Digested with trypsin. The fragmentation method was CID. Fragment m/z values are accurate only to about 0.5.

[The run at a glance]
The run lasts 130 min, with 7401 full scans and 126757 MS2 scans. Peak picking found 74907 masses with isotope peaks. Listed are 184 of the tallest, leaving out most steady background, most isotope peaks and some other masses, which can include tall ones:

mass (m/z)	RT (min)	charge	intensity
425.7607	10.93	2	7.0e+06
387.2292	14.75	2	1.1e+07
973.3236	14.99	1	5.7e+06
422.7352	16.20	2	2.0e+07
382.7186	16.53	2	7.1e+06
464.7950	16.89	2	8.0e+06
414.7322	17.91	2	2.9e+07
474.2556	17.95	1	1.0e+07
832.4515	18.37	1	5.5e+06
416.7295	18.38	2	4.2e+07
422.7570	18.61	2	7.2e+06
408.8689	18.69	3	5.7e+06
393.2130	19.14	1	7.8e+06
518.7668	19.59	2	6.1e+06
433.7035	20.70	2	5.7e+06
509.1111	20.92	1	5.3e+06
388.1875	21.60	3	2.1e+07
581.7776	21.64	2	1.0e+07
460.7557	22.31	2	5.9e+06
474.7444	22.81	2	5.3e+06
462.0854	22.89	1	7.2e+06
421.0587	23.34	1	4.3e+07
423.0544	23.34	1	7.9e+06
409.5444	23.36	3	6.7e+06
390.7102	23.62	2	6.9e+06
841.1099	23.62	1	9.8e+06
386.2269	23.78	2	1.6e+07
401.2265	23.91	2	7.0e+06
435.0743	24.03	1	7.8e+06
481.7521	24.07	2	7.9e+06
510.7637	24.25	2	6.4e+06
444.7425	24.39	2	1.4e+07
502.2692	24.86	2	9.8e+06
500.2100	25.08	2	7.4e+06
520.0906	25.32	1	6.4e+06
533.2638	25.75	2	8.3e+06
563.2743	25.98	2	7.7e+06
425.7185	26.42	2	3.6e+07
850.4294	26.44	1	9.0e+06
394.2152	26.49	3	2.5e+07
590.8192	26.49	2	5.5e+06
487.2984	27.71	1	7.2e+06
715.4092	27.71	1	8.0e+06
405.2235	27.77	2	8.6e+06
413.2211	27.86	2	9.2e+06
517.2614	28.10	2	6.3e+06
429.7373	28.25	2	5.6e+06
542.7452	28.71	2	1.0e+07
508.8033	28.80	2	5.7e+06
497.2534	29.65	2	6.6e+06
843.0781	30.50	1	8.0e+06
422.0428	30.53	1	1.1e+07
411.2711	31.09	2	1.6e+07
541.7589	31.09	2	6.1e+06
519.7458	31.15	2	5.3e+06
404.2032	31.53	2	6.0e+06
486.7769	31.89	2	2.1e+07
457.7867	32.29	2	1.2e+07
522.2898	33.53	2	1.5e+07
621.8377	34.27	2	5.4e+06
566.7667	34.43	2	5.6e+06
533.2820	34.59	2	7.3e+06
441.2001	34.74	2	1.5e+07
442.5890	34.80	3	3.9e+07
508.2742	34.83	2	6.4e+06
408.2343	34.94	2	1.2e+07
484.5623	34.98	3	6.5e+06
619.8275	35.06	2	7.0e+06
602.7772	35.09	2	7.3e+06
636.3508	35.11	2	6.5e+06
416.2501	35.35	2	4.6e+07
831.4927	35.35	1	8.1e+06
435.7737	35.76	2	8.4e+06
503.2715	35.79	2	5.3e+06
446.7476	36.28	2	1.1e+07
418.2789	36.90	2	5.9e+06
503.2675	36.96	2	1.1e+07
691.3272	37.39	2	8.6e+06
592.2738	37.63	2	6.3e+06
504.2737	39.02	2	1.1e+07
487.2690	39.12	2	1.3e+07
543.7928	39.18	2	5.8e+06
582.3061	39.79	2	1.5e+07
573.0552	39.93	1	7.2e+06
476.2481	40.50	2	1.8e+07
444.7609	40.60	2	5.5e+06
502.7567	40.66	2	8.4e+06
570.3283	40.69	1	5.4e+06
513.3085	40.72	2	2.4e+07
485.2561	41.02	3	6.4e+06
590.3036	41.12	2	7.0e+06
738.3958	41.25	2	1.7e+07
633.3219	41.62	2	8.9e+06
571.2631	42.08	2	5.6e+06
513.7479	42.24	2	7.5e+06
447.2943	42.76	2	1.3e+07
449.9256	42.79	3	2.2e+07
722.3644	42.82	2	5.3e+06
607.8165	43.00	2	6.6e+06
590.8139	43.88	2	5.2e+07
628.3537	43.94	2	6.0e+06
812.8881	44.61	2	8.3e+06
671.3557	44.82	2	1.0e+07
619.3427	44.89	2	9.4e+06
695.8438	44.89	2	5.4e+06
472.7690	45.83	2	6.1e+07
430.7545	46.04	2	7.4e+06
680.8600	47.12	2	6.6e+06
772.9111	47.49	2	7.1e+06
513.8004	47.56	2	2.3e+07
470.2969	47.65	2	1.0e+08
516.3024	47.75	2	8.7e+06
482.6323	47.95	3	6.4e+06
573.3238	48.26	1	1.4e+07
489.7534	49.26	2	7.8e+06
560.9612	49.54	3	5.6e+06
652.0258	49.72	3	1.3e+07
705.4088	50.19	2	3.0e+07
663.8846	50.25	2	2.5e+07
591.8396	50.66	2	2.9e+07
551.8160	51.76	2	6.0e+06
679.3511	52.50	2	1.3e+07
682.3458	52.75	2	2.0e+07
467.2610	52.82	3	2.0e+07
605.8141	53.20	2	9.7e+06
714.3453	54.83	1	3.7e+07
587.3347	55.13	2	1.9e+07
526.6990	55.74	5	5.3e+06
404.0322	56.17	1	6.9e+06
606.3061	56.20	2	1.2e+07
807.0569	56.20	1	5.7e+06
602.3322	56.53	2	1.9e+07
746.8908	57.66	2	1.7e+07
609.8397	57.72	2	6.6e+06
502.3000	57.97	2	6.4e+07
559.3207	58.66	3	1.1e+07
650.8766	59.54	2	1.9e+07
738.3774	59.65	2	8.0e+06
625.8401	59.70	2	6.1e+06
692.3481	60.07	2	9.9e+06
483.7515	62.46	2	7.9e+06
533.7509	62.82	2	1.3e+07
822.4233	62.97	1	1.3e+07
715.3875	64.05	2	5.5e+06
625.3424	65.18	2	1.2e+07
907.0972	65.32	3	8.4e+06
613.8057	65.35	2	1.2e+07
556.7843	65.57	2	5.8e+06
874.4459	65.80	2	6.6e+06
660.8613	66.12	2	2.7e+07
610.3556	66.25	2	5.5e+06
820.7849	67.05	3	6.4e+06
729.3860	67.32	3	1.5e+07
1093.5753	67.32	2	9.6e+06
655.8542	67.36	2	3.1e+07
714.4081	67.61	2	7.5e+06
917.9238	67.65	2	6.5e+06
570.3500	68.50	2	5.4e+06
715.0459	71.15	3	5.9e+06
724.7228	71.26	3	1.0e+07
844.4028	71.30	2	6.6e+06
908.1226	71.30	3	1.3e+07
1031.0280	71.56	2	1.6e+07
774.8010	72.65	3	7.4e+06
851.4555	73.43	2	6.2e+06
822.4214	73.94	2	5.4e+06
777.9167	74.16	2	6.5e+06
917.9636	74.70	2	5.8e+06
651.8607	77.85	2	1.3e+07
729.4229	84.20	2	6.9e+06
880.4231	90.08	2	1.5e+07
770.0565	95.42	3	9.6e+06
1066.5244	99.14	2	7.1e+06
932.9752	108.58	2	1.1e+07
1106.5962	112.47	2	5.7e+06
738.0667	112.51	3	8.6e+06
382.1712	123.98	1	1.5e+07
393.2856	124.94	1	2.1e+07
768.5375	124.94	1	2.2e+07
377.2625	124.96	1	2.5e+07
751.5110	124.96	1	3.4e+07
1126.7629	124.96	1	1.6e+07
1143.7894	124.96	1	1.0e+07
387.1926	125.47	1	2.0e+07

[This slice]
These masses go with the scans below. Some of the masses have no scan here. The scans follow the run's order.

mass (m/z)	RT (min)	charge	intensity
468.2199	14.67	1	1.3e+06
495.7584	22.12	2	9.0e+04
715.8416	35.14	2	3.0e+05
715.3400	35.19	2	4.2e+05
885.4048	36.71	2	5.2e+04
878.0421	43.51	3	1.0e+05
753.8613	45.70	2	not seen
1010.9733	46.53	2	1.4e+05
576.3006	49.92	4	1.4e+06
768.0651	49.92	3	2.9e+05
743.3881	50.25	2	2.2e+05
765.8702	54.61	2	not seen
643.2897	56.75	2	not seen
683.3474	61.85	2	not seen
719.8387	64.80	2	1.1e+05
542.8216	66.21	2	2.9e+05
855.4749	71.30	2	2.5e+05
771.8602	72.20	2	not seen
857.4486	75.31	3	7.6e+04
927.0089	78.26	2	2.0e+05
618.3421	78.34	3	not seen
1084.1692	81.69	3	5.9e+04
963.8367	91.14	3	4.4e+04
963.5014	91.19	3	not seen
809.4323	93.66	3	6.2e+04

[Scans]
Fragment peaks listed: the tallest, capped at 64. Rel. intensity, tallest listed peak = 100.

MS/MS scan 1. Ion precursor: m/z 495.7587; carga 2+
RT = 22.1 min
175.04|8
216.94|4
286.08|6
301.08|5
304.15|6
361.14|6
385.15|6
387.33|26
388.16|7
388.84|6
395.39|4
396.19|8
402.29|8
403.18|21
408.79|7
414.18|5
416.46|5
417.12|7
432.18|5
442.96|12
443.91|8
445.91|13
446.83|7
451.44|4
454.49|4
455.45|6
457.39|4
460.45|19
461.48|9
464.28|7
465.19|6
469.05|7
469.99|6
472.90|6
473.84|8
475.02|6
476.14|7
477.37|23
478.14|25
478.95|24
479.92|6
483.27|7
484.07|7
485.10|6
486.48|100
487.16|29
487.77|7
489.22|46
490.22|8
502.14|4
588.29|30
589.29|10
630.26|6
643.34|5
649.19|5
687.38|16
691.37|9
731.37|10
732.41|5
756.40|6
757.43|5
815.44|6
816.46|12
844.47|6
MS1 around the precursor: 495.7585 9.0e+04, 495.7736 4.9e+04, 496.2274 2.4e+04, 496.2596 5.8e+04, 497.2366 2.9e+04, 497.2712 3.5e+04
Top candidate: SSEVVGADVK
Assignment confidence: firm
Other contenders: nothing close
Identified fragments: 361.14 = y3; 432.18 = y4; 489.22 = y5; 588.29 = y6; 687.38 = y7; 816.46 = y8; 175.04 = b2; 304.15 = b3; 403.18 = b4; 502.14 = b5; 630.26 = b7; 844.47 = b9; 414.18 = y4-H2O; 286.08 = b3-H2O; 385.15 = b4-H2O; 486.48 = precursor-H2O^2+; 490.22 = y5 isotope; 589.29 = y6 isotope

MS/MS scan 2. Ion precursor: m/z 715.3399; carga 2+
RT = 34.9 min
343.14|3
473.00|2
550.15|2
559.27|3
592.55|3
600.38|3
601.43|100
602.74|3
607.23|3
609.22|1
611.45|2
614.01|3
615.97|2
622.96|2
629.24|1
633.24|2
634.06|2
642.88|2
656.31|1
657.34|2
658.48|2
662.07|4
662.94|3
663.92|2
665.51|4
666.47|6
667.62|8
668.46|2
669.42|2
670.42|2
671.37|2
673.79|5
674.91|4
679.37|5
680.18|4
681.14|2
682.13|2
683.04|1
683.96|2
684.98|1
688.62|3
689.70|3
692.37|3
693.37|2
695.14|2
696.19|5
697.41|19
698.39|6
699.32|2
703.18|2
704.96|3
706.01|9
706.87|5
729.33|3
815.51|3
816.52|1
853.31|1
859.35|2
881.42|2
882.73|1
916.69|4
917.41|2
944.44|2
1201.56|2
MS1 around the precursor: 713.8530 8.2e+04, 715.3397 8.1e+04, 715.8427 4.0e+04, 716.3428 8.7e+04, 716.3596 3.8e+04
Top candidate: EVPC(+57.02)SQGLTDAPR
Assignment confidence: good
Other contenders: nothing close
Identified fragments: 343.14 = y3; 559.27 = y5; 729.33 = y7; 1201.56 = y11; 601.43 = y11^2+; 706.01 = precursor-H2O^2+

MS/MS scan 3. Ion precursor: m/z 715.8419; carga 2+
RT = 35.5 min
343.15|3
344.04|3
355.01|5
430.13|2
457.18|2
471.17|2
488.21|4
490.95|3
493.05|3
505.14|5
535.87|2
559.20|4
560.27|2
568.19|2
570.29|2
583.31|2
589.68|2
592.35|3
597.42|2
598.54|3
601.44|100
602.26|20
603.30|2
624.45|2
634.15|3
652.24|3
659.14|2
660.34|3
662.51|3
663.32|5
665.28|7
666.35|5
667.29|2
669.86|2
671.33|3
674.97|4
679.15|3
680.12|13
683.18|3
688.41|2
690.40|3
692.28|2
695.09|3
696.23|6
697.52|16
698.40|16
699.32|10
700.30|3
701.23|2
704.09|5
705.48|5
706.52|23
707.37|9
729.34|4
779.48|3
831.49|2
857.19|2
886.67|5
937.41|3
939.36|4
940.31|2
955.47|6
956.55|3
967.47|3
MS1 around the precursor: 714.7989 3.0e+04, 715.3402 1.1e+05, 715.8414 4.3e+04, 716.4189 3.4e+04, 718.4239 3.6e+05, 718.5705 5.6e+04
Top candidate: unassigned

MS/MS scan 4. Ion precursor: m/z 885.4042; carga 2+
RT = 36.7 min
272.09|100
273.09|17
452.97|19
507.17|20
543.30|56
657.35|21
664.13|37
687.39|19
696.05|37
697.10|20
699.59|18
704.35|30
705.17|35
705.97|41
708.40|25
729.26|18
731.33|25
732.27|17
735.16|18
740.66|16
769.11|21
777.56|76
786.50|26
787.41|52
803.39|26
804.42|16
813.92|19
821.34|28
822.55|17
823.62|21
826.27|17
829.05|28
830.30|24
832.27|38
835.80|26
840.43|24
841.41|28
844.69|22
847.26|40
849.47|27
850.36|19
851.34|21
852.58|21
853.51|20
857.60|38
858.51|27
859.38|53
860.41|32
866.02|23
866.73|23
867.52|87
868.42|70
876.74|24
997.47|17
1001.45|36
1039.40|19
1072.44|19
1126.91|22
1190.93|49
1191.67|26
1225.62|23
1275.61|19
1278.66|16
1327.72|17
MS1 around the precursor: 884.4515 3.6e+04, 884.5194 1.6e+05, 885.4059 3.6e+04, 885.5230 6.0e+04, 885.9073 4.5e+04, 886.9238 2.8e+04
Top candidate: (+42.01)-SSPEPSAAAAGAGGDAAGQR
Assignment confidence: good
Other contenders: nothing close
Identified fragments: 731.33 = y8; 859.38 = y10; 1001.45 = y12; 1072.44 = y13; 1327.72 = y16; 664.13 = y16^2+; 777.56 = y18^2+; 840.43 = b9; 1039.40 = b12; 657.35 = y7-NH3; 841.41 = y10-H2O; 876.74 = precursor-H2O^2+; 860.41 = y10 isotope

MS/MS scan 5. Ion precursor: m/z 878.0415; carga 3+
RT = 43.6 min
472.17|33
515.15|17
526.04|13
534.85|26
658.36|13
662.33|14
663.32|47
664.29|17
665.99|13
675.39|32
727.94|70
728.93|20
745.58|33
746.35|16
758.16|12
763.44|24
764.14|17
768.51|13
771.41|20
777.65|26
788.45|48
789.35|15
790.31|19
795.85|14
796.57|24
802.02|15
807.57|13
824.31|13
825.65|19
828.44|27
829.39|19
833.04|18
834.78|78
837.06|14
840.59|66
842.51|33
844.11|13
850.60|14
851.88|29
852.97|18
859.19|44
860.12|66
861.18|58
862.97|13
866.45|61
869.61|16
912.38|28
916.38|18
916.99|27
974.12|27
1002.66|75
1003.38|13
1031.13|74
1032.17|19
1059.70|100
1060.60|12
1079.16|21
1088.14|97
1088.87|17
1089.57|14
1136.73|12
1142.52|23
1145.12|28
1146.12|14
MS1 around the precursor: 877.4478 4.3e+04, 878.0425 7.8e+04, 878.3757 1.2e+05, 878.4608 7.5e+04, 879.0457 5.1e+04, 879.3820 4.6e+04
Top candidate: (+42.01)-ADDNGGGGDDYVSEAVRPEGDTHTR
Assignment confidence: firm
Other contenders: nothing close
Identified fragments: 912.38 = y8; 727.94 = y13^2+; 777.65 = y14^2+; 859.19 = y15^2+; 1031.13 = y19^2+; 1059.70 = y20^2+; 1088.14 = y21^2+; 1145.12 = y22^2+; 840.59 = y24^3+; 515.15 = b5; 916.38 = b10 or y16^2+; 974.12 = y17^2+ or b19^2+; 1002.66 = y18^2+ or b20^2+; 1079.16 = b11 or y21-H2O^2+

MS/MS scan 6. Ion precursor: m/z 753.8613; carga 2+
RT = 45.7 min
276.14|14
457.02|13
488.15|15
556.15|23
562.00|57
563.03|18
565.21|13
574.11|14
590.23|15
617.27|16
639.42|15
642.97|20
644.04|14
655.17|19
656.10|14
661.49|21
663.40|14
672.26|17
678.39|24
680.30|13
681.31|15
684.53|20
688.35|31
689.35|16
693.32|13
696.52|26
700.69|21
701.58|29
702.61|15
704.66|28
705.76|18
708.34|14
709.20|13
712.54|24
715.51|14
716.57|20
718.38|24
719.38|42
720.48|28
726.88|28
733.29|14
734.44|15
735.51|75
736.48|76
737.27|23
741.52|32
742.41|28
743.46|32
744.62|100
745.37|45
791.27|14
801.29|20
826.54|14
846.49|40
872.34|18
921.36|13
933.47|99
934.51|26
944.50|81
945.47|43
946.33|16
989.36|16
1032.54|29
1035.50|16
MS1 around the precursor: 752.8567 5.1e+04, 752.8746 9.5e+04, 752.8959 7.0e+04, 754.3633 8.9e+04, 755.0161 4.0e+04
Top candidate: ESEEVSSAAELVEK
Assignment confidence: firm
Other contenders: nothing close
Identified fragments: 276.14 = y2; 488.15 = y4; 617.27 = y5; 688.35 = y6; 846.49 = y8; 933.47 = y9; 1032.54 = y10; 574.11 = b5; 457.02 = b4-H2O; 556.15 = b5-H2O; 801.29 = b8-H2O; 872.34 = b9-H2O; 744.62 = precursor-H2O^2+; 689.35 = y6 isotope; 934.51 = y9 isotope

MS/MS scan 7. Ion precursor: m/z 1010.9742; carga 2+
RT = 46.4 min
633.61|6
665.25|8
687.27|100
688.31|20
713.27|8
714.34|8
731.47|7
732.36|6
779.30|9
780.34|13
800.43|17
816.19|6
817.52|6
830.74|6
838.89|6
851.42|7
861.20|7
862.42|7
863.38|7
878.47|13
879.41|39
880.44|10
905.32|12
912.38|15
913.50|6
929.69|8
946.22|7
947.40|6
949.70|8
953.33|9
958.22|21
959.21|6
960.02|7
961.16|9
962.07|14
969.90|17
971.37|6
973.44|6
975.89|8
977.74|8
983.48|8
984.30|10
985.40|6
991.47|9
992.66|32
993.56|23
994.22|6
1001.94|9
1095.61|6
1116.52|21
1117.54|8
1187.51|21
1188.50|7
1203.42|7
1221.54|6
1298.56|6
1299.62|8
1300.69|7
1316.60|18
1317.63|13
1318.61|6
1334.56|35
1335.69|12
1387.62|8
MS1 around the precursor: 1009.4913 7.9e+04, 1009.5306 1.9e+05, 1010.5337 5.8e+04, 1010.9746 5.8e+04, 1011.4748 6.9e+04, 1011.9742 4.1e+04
Top candidate: DSTTASASLANSDLPGPSSSR
Assignment confidence: good
Other contenders: nothing close
Identified fragments: 687.27 = y7; 800.43 = y8; 1116.52 = y11; 1187.51 = y12; 1387.62 = y14; 953.33 = y20^2+; 905.32 = b10; 1221.54 = b13; 1334.56 = b14; 1203.42 = b13-H2O; 1316.60 = b14-H2O; 991.47 = a11; 1001.94 = precursor-H2O^2+; 688.31 = y7 isotope; 1117.54 = y11 isotope; 1188.50 = y12 isotope; 1317.63 = b14-H2O isotope; 1335.69 = b14 isotope

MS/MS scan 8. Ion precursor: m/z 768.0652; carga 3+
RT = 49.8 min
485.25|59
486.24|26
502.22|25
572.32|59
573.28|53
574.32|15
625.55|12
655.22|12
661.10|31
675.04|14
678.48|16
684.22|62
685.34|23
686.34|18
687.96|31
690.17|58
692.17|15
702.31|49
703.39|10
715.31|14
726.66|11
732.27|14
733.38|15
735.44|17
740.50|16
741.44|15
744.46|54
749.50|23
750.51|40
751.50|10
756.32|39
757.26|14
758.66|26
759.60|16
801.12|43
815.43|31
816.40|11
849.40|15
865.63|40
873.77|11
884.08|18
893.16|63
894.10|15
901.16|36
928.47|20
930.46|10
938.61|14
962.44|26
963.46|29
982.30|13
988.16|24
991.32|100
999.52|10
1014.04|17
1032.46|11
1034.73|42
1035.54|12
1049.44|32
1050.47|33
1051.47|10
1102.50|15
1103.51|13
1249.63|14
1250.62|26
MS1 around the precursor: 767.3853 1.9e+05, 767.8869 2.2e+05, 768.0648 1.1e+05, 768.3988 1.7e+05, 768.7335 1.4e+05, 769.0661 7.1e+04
Top candidate: YASPVPVHVDHTAILEAPETR
Assignment confidence: firm
Other contenders: nothing close
Identified fragments: 502.22 = y4; 702.31 = y6; 815.43 = y7; 928.47 = y8; 999.52 = y9; 726.66 = y13^2+; 893.16 = y16^2+; 991.32 = y18^2+; 661.10 = y18^3+; 1034.73 = y19^2+; 690.17 = y19^3+; 687.96 = b13^2+; 744.46 = b14^2+; 801.12 = b15^2+; 865.63 = b16^2+; 901.16 = b17^2+; 1014.04 = b19^2+; 703.39 = y6 isotope; 816.40 = y7 isotope

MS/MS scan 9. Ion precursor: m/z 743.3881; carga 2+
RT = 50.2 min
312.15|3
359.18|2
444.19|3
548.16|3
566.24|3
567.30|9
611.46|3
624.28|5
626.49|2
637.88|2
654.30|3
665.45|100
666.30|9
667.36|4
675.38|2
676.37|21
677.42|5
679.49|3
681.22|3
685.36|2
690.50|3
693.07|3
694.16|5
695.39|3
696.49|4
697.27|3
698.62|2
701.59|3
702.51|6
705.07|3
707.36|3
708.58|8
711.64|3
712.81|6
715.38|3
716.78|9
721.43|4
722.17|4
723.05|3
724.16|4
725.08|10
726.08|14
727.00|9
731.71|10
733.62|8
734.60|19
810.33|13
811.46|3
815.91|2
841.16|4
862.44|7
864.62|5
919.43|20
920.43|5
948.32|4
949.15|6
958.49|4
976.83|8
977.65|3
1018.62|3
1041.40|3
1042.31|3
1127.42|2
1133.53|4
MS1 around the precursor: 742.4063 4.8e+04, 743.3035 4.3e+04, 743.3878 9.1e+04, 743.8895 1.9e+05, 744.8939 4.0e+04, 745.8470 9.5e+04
Top candidate: GVPVDVGGEPGYAIR
Assignment confidence: firm
Other contenders: nothing close
Identified fragments: 359.18 = y3; 676.37 = y6; 862.44 = y8; 919.43 = y9; 1133.53 = y11; 665.45 = y13^2+; 567.30 = b6; 624.28 = b7; 810.33 = b9; 1127.42 = b12; 734.60 = precursor-H2O^2+; 677.42 = y6 isotope; 811.46 = b9 isotope; 920.43 = y9 isotope

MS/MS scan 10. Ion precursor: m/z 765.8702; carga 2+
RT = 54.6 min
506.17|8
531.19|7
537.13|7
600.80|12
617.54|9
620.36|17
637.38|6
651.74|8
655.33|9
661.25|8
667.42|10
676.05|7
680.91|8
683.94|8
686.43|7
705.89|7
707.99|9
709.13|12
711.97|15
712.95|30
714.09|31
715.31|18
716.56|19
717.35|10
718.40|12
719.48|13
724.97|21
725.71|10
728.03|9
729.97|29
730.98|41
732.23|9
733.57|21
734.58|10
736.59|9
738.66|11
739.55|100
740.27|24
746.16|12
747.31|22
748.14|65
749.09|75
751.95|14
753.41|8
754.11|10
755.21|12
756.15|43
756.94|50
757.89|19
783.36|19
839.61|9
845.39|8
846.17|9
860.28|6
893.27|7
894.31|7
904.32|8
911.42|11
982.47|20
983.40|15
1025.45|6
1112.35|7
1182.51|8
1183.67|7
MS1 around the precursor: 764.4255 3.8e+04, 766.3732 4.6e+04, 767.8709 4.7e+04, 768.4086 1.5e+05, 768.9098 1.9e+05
Top candidate: NAYSIAQYNSPFR
Assignment confidence: firm
Other contenders: nothing close
Identified fragments: 506.17 = y4; 620.36 = y5; 783.36 = y6; 982.47 = y8; 1182.51 = y10; 1025.45 = b9; 531.19 = b5-H2O; 911.42 = y7 or b8; 756.94 = precursor-H2O^2+; 983.40 = y8 isotope; 1183.67 = y10 isotope

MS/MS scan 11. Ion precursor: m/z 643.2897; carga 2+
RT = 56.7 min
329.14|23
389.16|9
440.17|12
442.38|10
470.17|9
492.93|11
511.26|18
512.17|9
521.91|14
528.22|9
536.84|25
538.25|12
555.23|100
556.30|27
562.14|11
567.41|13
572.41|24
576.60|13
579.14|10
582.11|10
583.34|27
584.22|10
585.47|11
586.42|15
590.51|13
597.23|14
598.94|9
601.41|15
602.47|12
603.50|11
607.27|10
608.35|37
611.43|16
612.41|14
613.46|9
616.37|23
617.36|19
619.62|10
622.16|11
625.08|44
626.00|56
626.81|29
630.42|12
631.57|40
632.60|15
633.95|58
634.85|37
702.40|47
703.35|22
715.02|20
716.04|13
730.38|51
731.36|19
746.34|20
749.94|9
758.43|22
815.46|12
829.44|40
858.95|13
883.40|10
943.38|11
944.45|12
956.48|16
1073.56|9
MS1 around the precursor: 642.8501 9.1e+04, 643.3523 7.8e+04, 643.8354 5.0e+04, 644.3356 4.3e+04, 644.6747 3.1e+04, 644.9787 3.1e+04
Top candidate: NVDEASSLKC(+57.02)Y
Assignment confidence: fair
Other contenders: DWTHGGFFYR, speculative
The fragments do not clearly separate these candidates.
Identified fragments (best match): 470.17 = y3; 583.34 = y4; 536.84 = y9^2+; 586.42 = y10^2+; 329.14 = b3; 616.37 = b6; 944.45 = b9; 440.17 = b4-H2O; 511.26 = b5-H2O; 633.95 = precursor-H2O^2+; 584.22 = y4 isotope

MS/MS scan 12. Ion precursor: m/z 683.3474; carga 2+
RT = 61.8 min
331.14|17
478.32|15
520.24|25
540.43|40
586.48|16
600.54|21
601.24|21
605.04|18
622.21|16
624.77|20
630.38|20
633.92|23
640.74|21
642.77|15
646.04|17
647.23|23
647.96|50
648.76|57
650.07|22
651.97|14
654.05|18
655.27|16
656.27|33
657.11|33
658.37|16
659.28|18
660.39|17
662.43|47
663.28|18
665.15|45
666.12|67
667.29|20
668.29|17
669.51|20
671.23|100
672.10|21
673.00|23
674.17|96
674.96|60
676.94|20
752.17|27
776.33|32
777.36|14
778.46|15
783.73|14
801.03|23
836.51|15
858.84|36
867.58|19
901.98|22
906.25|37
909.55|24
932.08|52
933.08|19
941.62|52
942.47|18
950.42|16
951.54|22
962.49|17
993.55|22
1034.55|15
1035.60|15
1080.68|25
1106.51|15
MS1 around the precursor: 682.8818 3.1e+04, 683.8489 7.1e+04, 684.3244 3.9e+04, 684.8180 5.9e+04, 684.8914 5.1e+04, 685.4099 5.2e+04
Top candidate: VGESSEDIAAFLK
Assignment confidence: firm
Other contenders: nothing close
Identified fragments: 478.32 = y4; 662.43 = y6; 906.25 = y8; 993.55 = y9; 1080.68 = y10; 633.92 = y12^2+; 1106.51 = b11; 674.17 = precursor-H2O^2+; 663.28 = y6 isotope

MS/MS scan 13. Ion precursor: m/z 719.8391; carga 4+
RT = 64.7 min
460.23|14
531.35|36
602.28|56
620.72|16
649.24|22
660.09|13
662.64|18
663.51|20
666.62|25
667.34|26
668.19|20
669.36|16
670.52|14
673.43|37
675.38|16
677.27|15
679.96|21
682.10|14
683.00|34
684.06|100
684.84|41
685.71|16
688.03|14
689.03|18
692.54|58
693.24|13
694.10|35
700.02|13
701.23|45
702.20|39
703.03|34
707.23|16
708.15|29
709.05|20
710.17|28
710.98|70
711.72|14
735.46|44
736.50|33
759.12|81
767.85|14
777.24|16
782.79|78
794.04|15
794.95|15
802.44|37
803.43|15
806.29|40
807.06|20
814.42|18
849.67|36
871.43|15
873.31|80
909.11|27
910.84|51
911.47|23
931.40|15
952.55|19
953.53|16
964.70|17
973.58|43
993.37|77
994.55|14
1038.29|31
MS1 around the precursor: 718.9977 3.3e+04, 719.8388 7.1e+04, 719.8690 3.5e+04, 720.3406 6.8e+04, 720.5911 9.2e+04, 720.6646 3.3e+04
Top candidate: FRPEVHNPYFAIDDDEEEAAAEALK
Assignment confidence: firm
Other contenders: nothing close
Identified fragments: 460.23 = y4; 531.35 = y5; 602.28 = y6; 673.43 = y7; 802.44 = y8; 931.40 = y9; 679.96 = b11^2+; 794.04 = b13^2+; 909.11 = b15^2+; 973.58 = b16^2+; 1038.29 = b17^2+; 692.54 = b17^3+; 735.46 = b18^3+; 849.67 = b22^3+; 873.31 = b23^3+; 910.84 = y24^3+ or b24^3+; 803.43 = y8 isotope

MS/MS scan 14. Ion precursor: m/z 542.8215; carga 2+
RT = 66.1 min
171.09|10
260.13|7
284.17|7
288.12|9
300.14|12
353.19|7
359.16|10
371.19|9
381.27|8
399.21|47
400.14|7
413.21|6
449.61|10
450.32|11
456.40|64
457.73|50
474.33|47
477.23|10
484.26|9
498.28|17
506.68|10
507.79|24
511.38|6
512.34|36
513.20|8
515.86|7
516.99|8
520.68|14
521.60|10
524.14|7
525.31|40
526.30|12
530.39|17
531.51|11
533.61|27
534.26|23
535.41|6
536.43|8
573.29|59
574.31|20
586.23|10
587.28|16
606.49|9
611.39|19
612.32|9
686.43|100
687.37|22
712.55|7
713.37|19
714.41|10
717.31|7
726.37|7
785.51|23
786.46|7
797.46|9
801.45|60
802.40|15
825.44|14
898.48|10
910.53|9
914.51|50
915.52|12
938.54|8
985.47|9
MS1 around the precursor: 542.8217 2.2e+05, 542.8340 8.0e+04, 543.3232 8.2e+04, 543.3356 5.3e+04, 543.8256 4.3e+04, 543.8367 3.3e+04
Top candidate: VAIDLVDALR
Assignment confidence: firm
Other contenders: nothing close
Identified fragments: 288.12 = y2; 359.16 = y3; 474.33 = y4; 573.29 = y5; 686.43 = y6; 801.45 = y7; 914.51 = y8; 457.73 = y8^2+; 985.47 = y9; 171.09 = b2; 284.17 = b3; 399.21 = b4; 512.34 = b5; 611.39 = b6; 726.37 = b7; 797.46 = b8; 910.53 = b9; 381.27 = b4-H2O; 371.19 = a4; 400.14 = b4 isotope; 513.20 = b5 isotope; 574.31 = y5 isotope; 612.32 = b6 isotope; 687.37 = y6 isotope; 802.40 = y7 isotope; 915.52 = y8 isotope

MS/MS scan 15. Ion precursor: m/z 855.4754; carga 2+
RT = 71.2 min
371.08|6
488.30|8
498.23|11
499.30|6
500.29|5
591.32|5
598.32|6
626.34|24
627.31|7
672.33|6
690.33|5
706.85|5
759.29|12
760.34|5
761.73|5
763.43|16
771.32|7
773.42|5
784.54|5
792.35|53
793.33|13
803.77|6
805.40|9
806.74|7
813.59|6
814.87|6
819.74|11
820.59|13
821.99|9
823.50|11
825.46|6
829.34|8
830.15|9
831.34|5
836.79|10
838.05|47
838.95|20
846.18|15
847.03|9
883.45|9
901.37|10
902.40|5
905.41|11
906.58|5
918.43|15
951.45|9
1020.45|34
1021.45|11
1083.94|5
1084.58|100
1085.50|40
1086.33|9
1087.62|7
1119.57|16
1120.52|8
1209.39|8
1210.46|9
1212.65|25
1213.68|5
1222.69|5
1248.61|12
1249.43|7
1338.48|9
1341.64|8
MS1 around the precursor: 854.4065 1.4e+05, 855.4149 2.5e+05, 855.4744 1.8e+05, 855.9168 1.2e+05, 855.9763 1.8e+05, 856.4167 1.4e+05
Top candidate: AILAEQPDISAIAELR
Assignment confidence: firm
Other contenders: nothing close
Identified fragments: 488.30 = y4; 672.33 = y6; 759.29 = y7; 1084.58 = y10; 1212.65 = y11; 1341.64 = y12; 706.85 = y13^2+; 763.43 = y14^2+; 498.23 = b5; 626.34 = b6; 951.45 = b9; 1222.69 = b12; 1020.45 = b10-H2O; 598.32 = a6; 627.31 = b6 isotope; 760.34 = y7 isotope; 1085.50 = y10 isotope; 1213.68 = y11 isotope

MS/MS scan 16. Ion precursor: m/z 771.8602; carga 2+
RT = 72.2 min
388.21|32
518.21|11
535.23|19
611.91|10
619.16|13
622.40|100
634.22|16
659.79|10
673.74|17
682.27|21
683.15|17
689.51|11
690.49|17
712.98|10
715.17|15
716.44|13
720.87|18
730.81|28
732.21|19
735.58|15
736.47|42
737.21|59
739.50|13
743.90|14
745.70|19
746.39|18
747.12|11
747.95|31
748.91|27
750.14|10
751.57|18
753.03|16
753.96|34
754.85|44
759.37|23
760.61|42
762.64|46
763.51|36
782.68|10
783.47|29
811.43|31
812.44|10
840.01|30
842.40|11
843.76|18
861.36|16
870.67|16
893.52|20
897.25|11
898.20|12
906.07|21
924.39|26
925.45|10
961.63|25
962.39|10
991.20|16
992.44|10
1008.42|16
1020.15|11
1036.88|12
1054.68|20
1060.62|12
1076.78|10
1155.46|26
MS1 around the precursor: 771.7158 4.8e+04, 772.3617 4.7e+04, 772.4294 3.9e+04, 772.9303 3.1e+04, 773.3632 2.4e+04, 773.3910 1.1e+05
Top candidate: M(+15.99)EDNLLEFFPSGK
Assignment confidence: firm
Other contenders: nothing close
Identified fragments: 388.21 = y4; 535.23 = y5; 682.27 = y6; 811.43 = y7; 924.39 = y8; 619.16 = b5; 732.21 = b6; 861.36 = b7; 1008.42 = b8; 1155.46 = b9; 518.21 = y5-NH3; 762.64 = precursor-H2O^2+; 812.44 = y7 isotope; 925.45 = y8 isotope

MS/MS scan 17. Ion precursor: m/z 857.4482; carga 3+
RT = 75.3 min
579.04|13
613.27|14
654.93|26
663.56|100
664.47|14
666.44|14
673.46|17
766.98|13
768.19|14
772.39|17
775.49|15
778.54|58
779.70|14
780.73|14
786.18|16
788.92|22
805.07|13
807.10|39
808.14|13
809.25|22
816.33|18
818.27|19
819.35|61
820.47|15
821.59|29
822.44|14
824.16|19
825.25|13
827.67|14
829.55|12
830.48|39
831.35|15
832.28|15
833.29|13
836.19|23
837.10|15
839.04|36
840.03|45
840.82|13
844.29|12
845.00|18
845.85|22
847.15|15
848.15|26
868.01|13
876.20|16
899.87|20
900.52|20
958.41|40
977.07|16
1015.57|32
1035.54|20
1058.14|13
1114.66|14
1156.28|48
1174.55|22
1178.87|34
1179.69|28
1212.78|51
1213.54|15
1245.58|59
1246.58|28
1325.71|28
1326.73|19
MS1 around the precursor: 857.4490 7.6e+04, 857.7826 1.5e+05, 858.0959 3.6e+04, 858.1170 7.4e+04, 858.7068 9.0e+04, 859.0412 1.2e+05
Top candidate: YPLNEELVSEAPNVNETAVQLIK
Assignment confidence: good
Other contenders: nothing close
Identified fragments: 772.39 = y7; 1015.57 = y9; 1114.66 = y10; 1325.71 = y12; 663.56 = y12^2+; 807.10 = y15^2+; 958.41 = b8; 1174.55 = b10; 1245.58 = b11; 778.54 = b14^2+; 899.87 = b16^2+; 1035.54 = b19^2+; 1156.28 = b21^2+; 1212.78 = b22^2+; 1246.58 = b11 isotope; 1326.73 = y12 isotope

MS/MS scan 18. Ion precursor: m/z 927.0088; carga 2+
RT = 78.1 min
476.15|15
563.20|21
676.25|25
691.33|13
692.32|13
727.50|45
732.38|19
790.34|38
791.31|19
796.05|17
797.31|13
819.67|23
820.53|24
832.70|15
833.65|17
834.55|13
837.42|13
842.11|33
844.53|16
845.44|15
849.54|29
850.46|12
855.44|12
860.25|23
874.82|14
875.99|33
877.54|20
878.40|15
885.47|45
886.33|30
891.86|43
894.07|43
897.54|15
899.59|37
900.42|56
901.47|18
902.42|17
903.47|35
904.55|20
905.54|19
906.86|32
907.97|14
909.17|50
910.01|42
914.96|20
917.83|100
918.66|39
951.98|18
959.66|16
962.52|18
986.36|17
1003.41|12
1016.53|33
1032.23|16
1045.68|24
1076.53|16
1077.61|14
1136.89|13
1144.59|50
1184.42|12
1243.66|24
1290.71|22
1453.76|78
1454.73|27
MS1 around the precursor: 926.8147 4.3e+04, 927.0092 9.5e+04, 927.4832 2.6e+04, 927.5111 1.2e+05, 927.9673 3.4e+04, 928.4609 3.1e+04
Top candidate: VAAGTPLVQLLNLSDGER
Assignment confidence: firm
Other contenders: nothing close
Identified fragments: 476.15 = y4; 563.20 = y5; 676.25 = y6; 790.34 = y7; 903.47 = y8; 1016.53 = y9; 1144.59 = y10; 1243.66 = y11; 1453.76 = y13; 727.50 = y13^2+; 842.11 = y16^2+; 877.54 = y17^2+; 837.42 = b9; 1290.71 = b13; 885.47 = y8-H2O; 691.33 = b8-H2O; 820.53 = b9-NH3; 1045.68 = b11-H2O; 917.83 = precursor-H2O^2+; 791.31 = y7 isotope; 886.33 = y8-H2O isotope; 904.55 = y8 isotope; 1454.73 = y13 isotope

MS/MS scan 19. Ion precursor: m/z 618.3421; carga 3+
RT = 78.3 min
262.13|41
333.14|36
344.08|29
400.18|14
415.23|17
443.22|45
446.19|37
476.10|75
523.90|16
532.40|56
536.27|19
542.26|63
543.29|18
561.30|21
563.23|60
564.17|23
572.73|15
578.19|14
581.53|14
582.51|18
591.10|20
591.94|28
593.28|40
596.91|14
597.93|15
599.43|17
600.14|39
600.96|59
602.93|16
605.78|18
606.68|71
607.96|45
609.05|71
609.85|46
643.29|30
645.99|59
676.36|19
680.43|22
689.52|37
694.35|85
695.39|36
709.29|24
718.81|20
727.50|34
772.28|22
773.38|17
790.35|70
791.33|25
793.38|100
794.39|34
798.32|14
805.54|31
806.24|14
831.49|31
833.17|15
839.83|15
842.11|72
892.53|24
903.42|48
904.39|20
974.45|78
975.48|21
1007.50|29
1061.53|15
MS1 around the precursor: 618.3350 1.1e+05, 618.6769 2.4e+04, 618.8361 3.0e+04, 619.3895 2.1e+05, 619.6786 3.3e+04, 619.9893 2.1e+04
The same neutral mass as scan 18, in a different charge state and at about the same time. The peaks in common include scan 18's y4, y5, y6, y7, y8, y13^2+ and y16^2+.
Top candidate: VAAGTPLVQLLNLSDGER
Assignment confidence: firm
Other contenders: nothing close
Identified fragments: 476.10 = y4; 563.23 = y5; 676.36 = y6; 790.35 = y7; 903.42 = y8; 572.73 = y10^2+; 727.50 = y13^2+; 842.11 = y16^2+; 400.18 = b5; 709.29 = b8; 532.40 = b11^2+; 645.99 = b13^2+; 689.52 = b14^2+; 839.83 = b17^2+; 344.08 = y3-NH3; 772.28 = y7-H2O; 680.43 = b14-H2O^2+; 564.17 = y5 isotope; 791.33 = y7 isotope; 904.39 = y8 isotope

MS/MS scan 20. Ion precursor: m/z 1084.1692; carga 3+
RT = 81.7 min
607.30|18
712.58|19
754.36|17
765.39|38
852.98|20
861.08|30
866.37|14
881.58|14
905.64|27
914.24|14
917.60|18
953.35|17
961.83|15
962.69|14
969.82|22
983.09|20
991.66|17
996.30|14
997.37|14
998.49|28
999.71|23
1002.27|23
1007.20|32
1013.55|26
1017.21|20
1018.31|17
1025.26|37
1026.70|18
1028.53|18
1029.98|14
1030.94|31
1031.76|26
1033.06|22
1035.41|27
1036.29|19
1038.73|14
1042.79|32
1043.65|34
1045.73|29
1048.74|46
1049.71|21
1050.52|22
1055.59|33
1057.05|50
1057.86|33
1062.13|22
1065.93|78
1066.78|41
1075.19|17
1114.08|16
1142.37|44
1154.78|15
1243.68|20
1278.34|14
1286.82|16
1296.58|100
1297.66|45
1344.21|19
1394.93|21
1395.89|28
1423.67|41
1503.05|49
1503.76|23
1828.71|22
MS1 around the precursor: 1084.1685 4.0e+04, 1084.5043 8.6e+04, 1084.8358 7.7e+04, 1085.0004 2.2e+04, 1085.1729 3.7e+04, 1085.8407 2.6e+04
Top candidate: FVSETDDYEELLKEEPAIEFTGEEAFGR
Assignment confidence: firm
Other contenders: nothing close
Identified fragments: 765.39 = y7; 866.37 = y8; 1013.55 = y9; 1142.37 = y10; 1423.67 = y13; 712.58 = y13^2+; 961.83 = y17^2+; 1286.82 = y22^2+; 1344.21 = y23^2+; 1394.93 = y24^2+; 1503.05 = y26^2+; 1002.27 = y26^3+; 1035.41 = y27^3+; 914.24 = b15^2+; 998.49 = b17^2+; 1243.68 = b21^2+; 905.64 = y16^2+ or b15-H2O^2+

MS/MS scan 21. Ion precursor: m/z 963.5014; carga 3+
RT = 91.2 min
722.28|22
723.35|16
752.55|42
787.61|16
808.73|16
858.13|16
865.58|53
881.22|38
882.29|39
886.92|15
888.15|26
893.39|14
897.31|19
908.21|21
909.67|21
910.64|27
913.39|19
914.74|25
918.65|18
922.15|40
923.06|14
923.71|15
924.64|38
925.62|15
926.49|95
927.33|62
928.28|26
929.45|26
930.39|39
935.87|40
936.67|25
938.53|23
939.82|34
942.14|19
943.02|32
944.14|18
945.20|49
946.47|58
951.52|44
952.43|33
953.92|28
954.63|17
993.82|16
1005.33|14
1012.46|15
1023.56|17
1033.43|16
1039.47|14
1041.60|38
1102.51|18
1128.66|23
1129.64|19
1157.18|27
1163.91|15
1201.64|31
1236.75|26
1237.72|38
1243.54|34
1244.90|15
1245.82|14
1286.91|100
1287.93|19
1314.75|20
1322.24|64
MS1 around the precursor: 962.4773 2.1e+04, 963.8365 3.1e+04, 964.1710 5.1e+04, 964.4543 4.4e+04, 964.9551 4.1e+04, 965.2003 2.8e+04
Top candidate: WAAAPGPAPDVPILFADASDPASLAAVAAR
Assignment confidence: good
Other contenders: nothing close
Identified fragments: 926.49 = y10; 1041.60 = y11; 1128.66 = y12; 1314.75 = y14; 722.28 = b8; 1033.43 = b11; 1243.54 = b13; 752.55 = b15^2+; 881.22 = b18^2+; 924.64 = b19^2+; 1201.64 = b25^2+; 1286.91 = b27^2+; 1322.24 = b28^2+; 1023.56 = y11-H2O; 927.33 = y10 isotope; 1129.64 = y12 isotope

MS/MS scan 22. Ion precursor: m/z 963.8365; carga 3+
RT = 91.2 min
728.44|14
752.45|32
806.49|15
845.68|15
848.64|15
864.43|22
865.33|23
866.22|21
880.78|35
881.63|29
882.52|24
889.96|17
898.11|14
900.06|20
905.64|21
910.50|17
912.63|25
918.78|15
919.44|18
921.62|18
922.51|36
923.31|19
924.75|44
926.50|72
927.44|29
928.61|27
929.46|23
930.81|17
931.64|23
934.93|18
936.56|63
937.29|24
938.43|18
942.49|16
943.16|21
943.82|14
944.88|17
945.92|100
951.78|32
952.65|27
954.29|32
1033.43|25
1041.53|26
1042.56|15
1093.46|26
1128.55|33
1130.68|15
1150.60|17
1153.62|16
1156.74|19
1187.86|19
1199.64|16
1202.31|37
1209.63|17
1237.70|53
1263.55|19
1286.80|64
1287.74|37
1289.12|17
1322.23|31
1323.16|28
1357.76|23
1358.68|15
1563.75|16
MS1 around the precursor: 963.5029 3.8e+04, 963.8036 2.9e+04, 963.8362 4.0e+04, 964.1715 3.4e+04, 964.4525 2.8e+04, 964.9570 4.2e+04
Top candidate: WAAAPGPAPDVPILFADASDPASLAAVAAR via the M+1 peak
Assignment confidence: tentative
Other contenders: nothing close
Identified fragments: 926.50 = y10; 1041.53 = y11; 1128.55 = y12; 1199.64 = y13; 1033.43 = b11; 1130.68 = b12; 752.45 = b15^2+; 845.68 = b17^2+; 880.78 = b18^2+; 924.75 = b19^2+; 1286.80 = b27^2+; 1322.23 = b28^2+; 1357.76 = b29^2+; 927.44 = y10 isotope; 1042.56 = y11 isotope

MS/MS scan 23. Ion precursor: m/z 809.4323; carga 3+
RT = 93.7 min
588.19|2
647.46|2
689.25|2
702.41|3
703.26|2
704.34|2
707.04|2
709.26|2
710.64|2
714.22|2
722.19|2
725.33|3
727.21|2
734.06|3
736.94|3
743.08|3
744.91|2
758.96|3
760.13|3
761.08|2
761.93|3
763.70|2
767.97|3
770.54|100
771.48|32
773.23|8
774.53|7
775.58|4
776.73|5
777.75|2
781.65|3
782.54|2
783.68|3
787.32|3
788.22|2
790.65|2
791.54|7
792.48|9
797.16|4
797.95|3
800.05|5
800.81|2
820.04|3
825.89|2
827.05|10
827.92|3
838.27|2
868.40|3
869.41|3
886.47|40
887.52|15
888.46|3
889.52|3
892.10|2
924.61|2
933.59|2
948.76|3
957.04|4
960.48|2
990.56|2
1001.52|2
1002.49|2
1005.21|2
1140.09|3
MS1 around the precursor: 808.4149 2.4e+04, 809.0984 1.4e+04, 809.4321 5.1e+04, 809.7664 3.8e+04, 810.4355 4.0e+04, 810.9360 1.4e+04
Top candidate: VDIGQFLLPPNVMGEINEIQAK via the M+1 peak
Assignment confidence: good
Other contenders: nothing close
Identified fragments: 702.41 = y6; 1001.52 = y9; 770.54 = y14^2+; 827.05 = y15^2+; 886.47 = b8; 887.52 = b8 isotope

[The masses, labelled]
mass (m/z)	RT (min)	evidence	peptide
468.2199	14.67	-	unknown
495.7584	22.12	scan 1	SSEVVGADVK
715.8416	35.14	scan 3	unknown
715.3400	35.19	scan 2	EVPC(+57.02)SQGLTDAPR
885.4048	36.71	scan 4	(+42.01)-SSPEPSAAAAGAGGDAAGQR
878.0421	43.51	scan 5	(+42.01)-ADDNGGGGDDYVSEAVRPEGDTHTR
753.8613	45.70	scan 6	ESEEVSSAAELVEK
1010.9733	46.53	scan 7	DSTTASASLANSDLPGPSSSR
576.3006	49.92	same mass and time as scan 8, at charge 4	YASPVPVHVDHTAILEAPETR
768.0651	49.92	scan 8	YASPVPVHVDHTAILEAPETR
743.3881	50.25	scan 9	GVPVDVGGEPGYAIR
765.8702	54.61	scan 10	NAYSIAQYNSPFR
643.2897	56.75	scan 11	NVDEASSLKC(+57.02)Y (uncertain)
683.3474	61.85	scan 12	VGESSEDIAAFLK
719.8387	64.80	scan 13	FRPEVHNPYFAIDDDEEEAAAEALK
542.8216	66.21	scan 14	VAIDLVDALR
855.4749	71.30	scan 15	AILAEQPDISAIAELR
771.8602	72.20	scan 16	M(+15.99)EDNLLEFFPSGK
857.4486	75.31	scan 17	YPLNEELVSEAPNVNETAVQLIK
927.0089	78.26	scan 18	VAAGTPLVQLLNLSDGER
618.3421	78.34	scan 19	VAAGTPLVQLLNLSDGER
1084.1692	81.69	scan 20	FVSETDDYEELLKEEPAIEFTGEEAFGR
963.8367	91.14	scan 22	WAAAPGPAPDVPILFADASDPASLAAVAAR via the M+1 peak (uncertain)
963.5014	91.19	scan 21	WAAAPGPAPDVPILFADASDPASLAAVAAR
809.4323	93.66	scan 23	VDIGQFLLPPNVMGEINEIQAK via the M+1 peak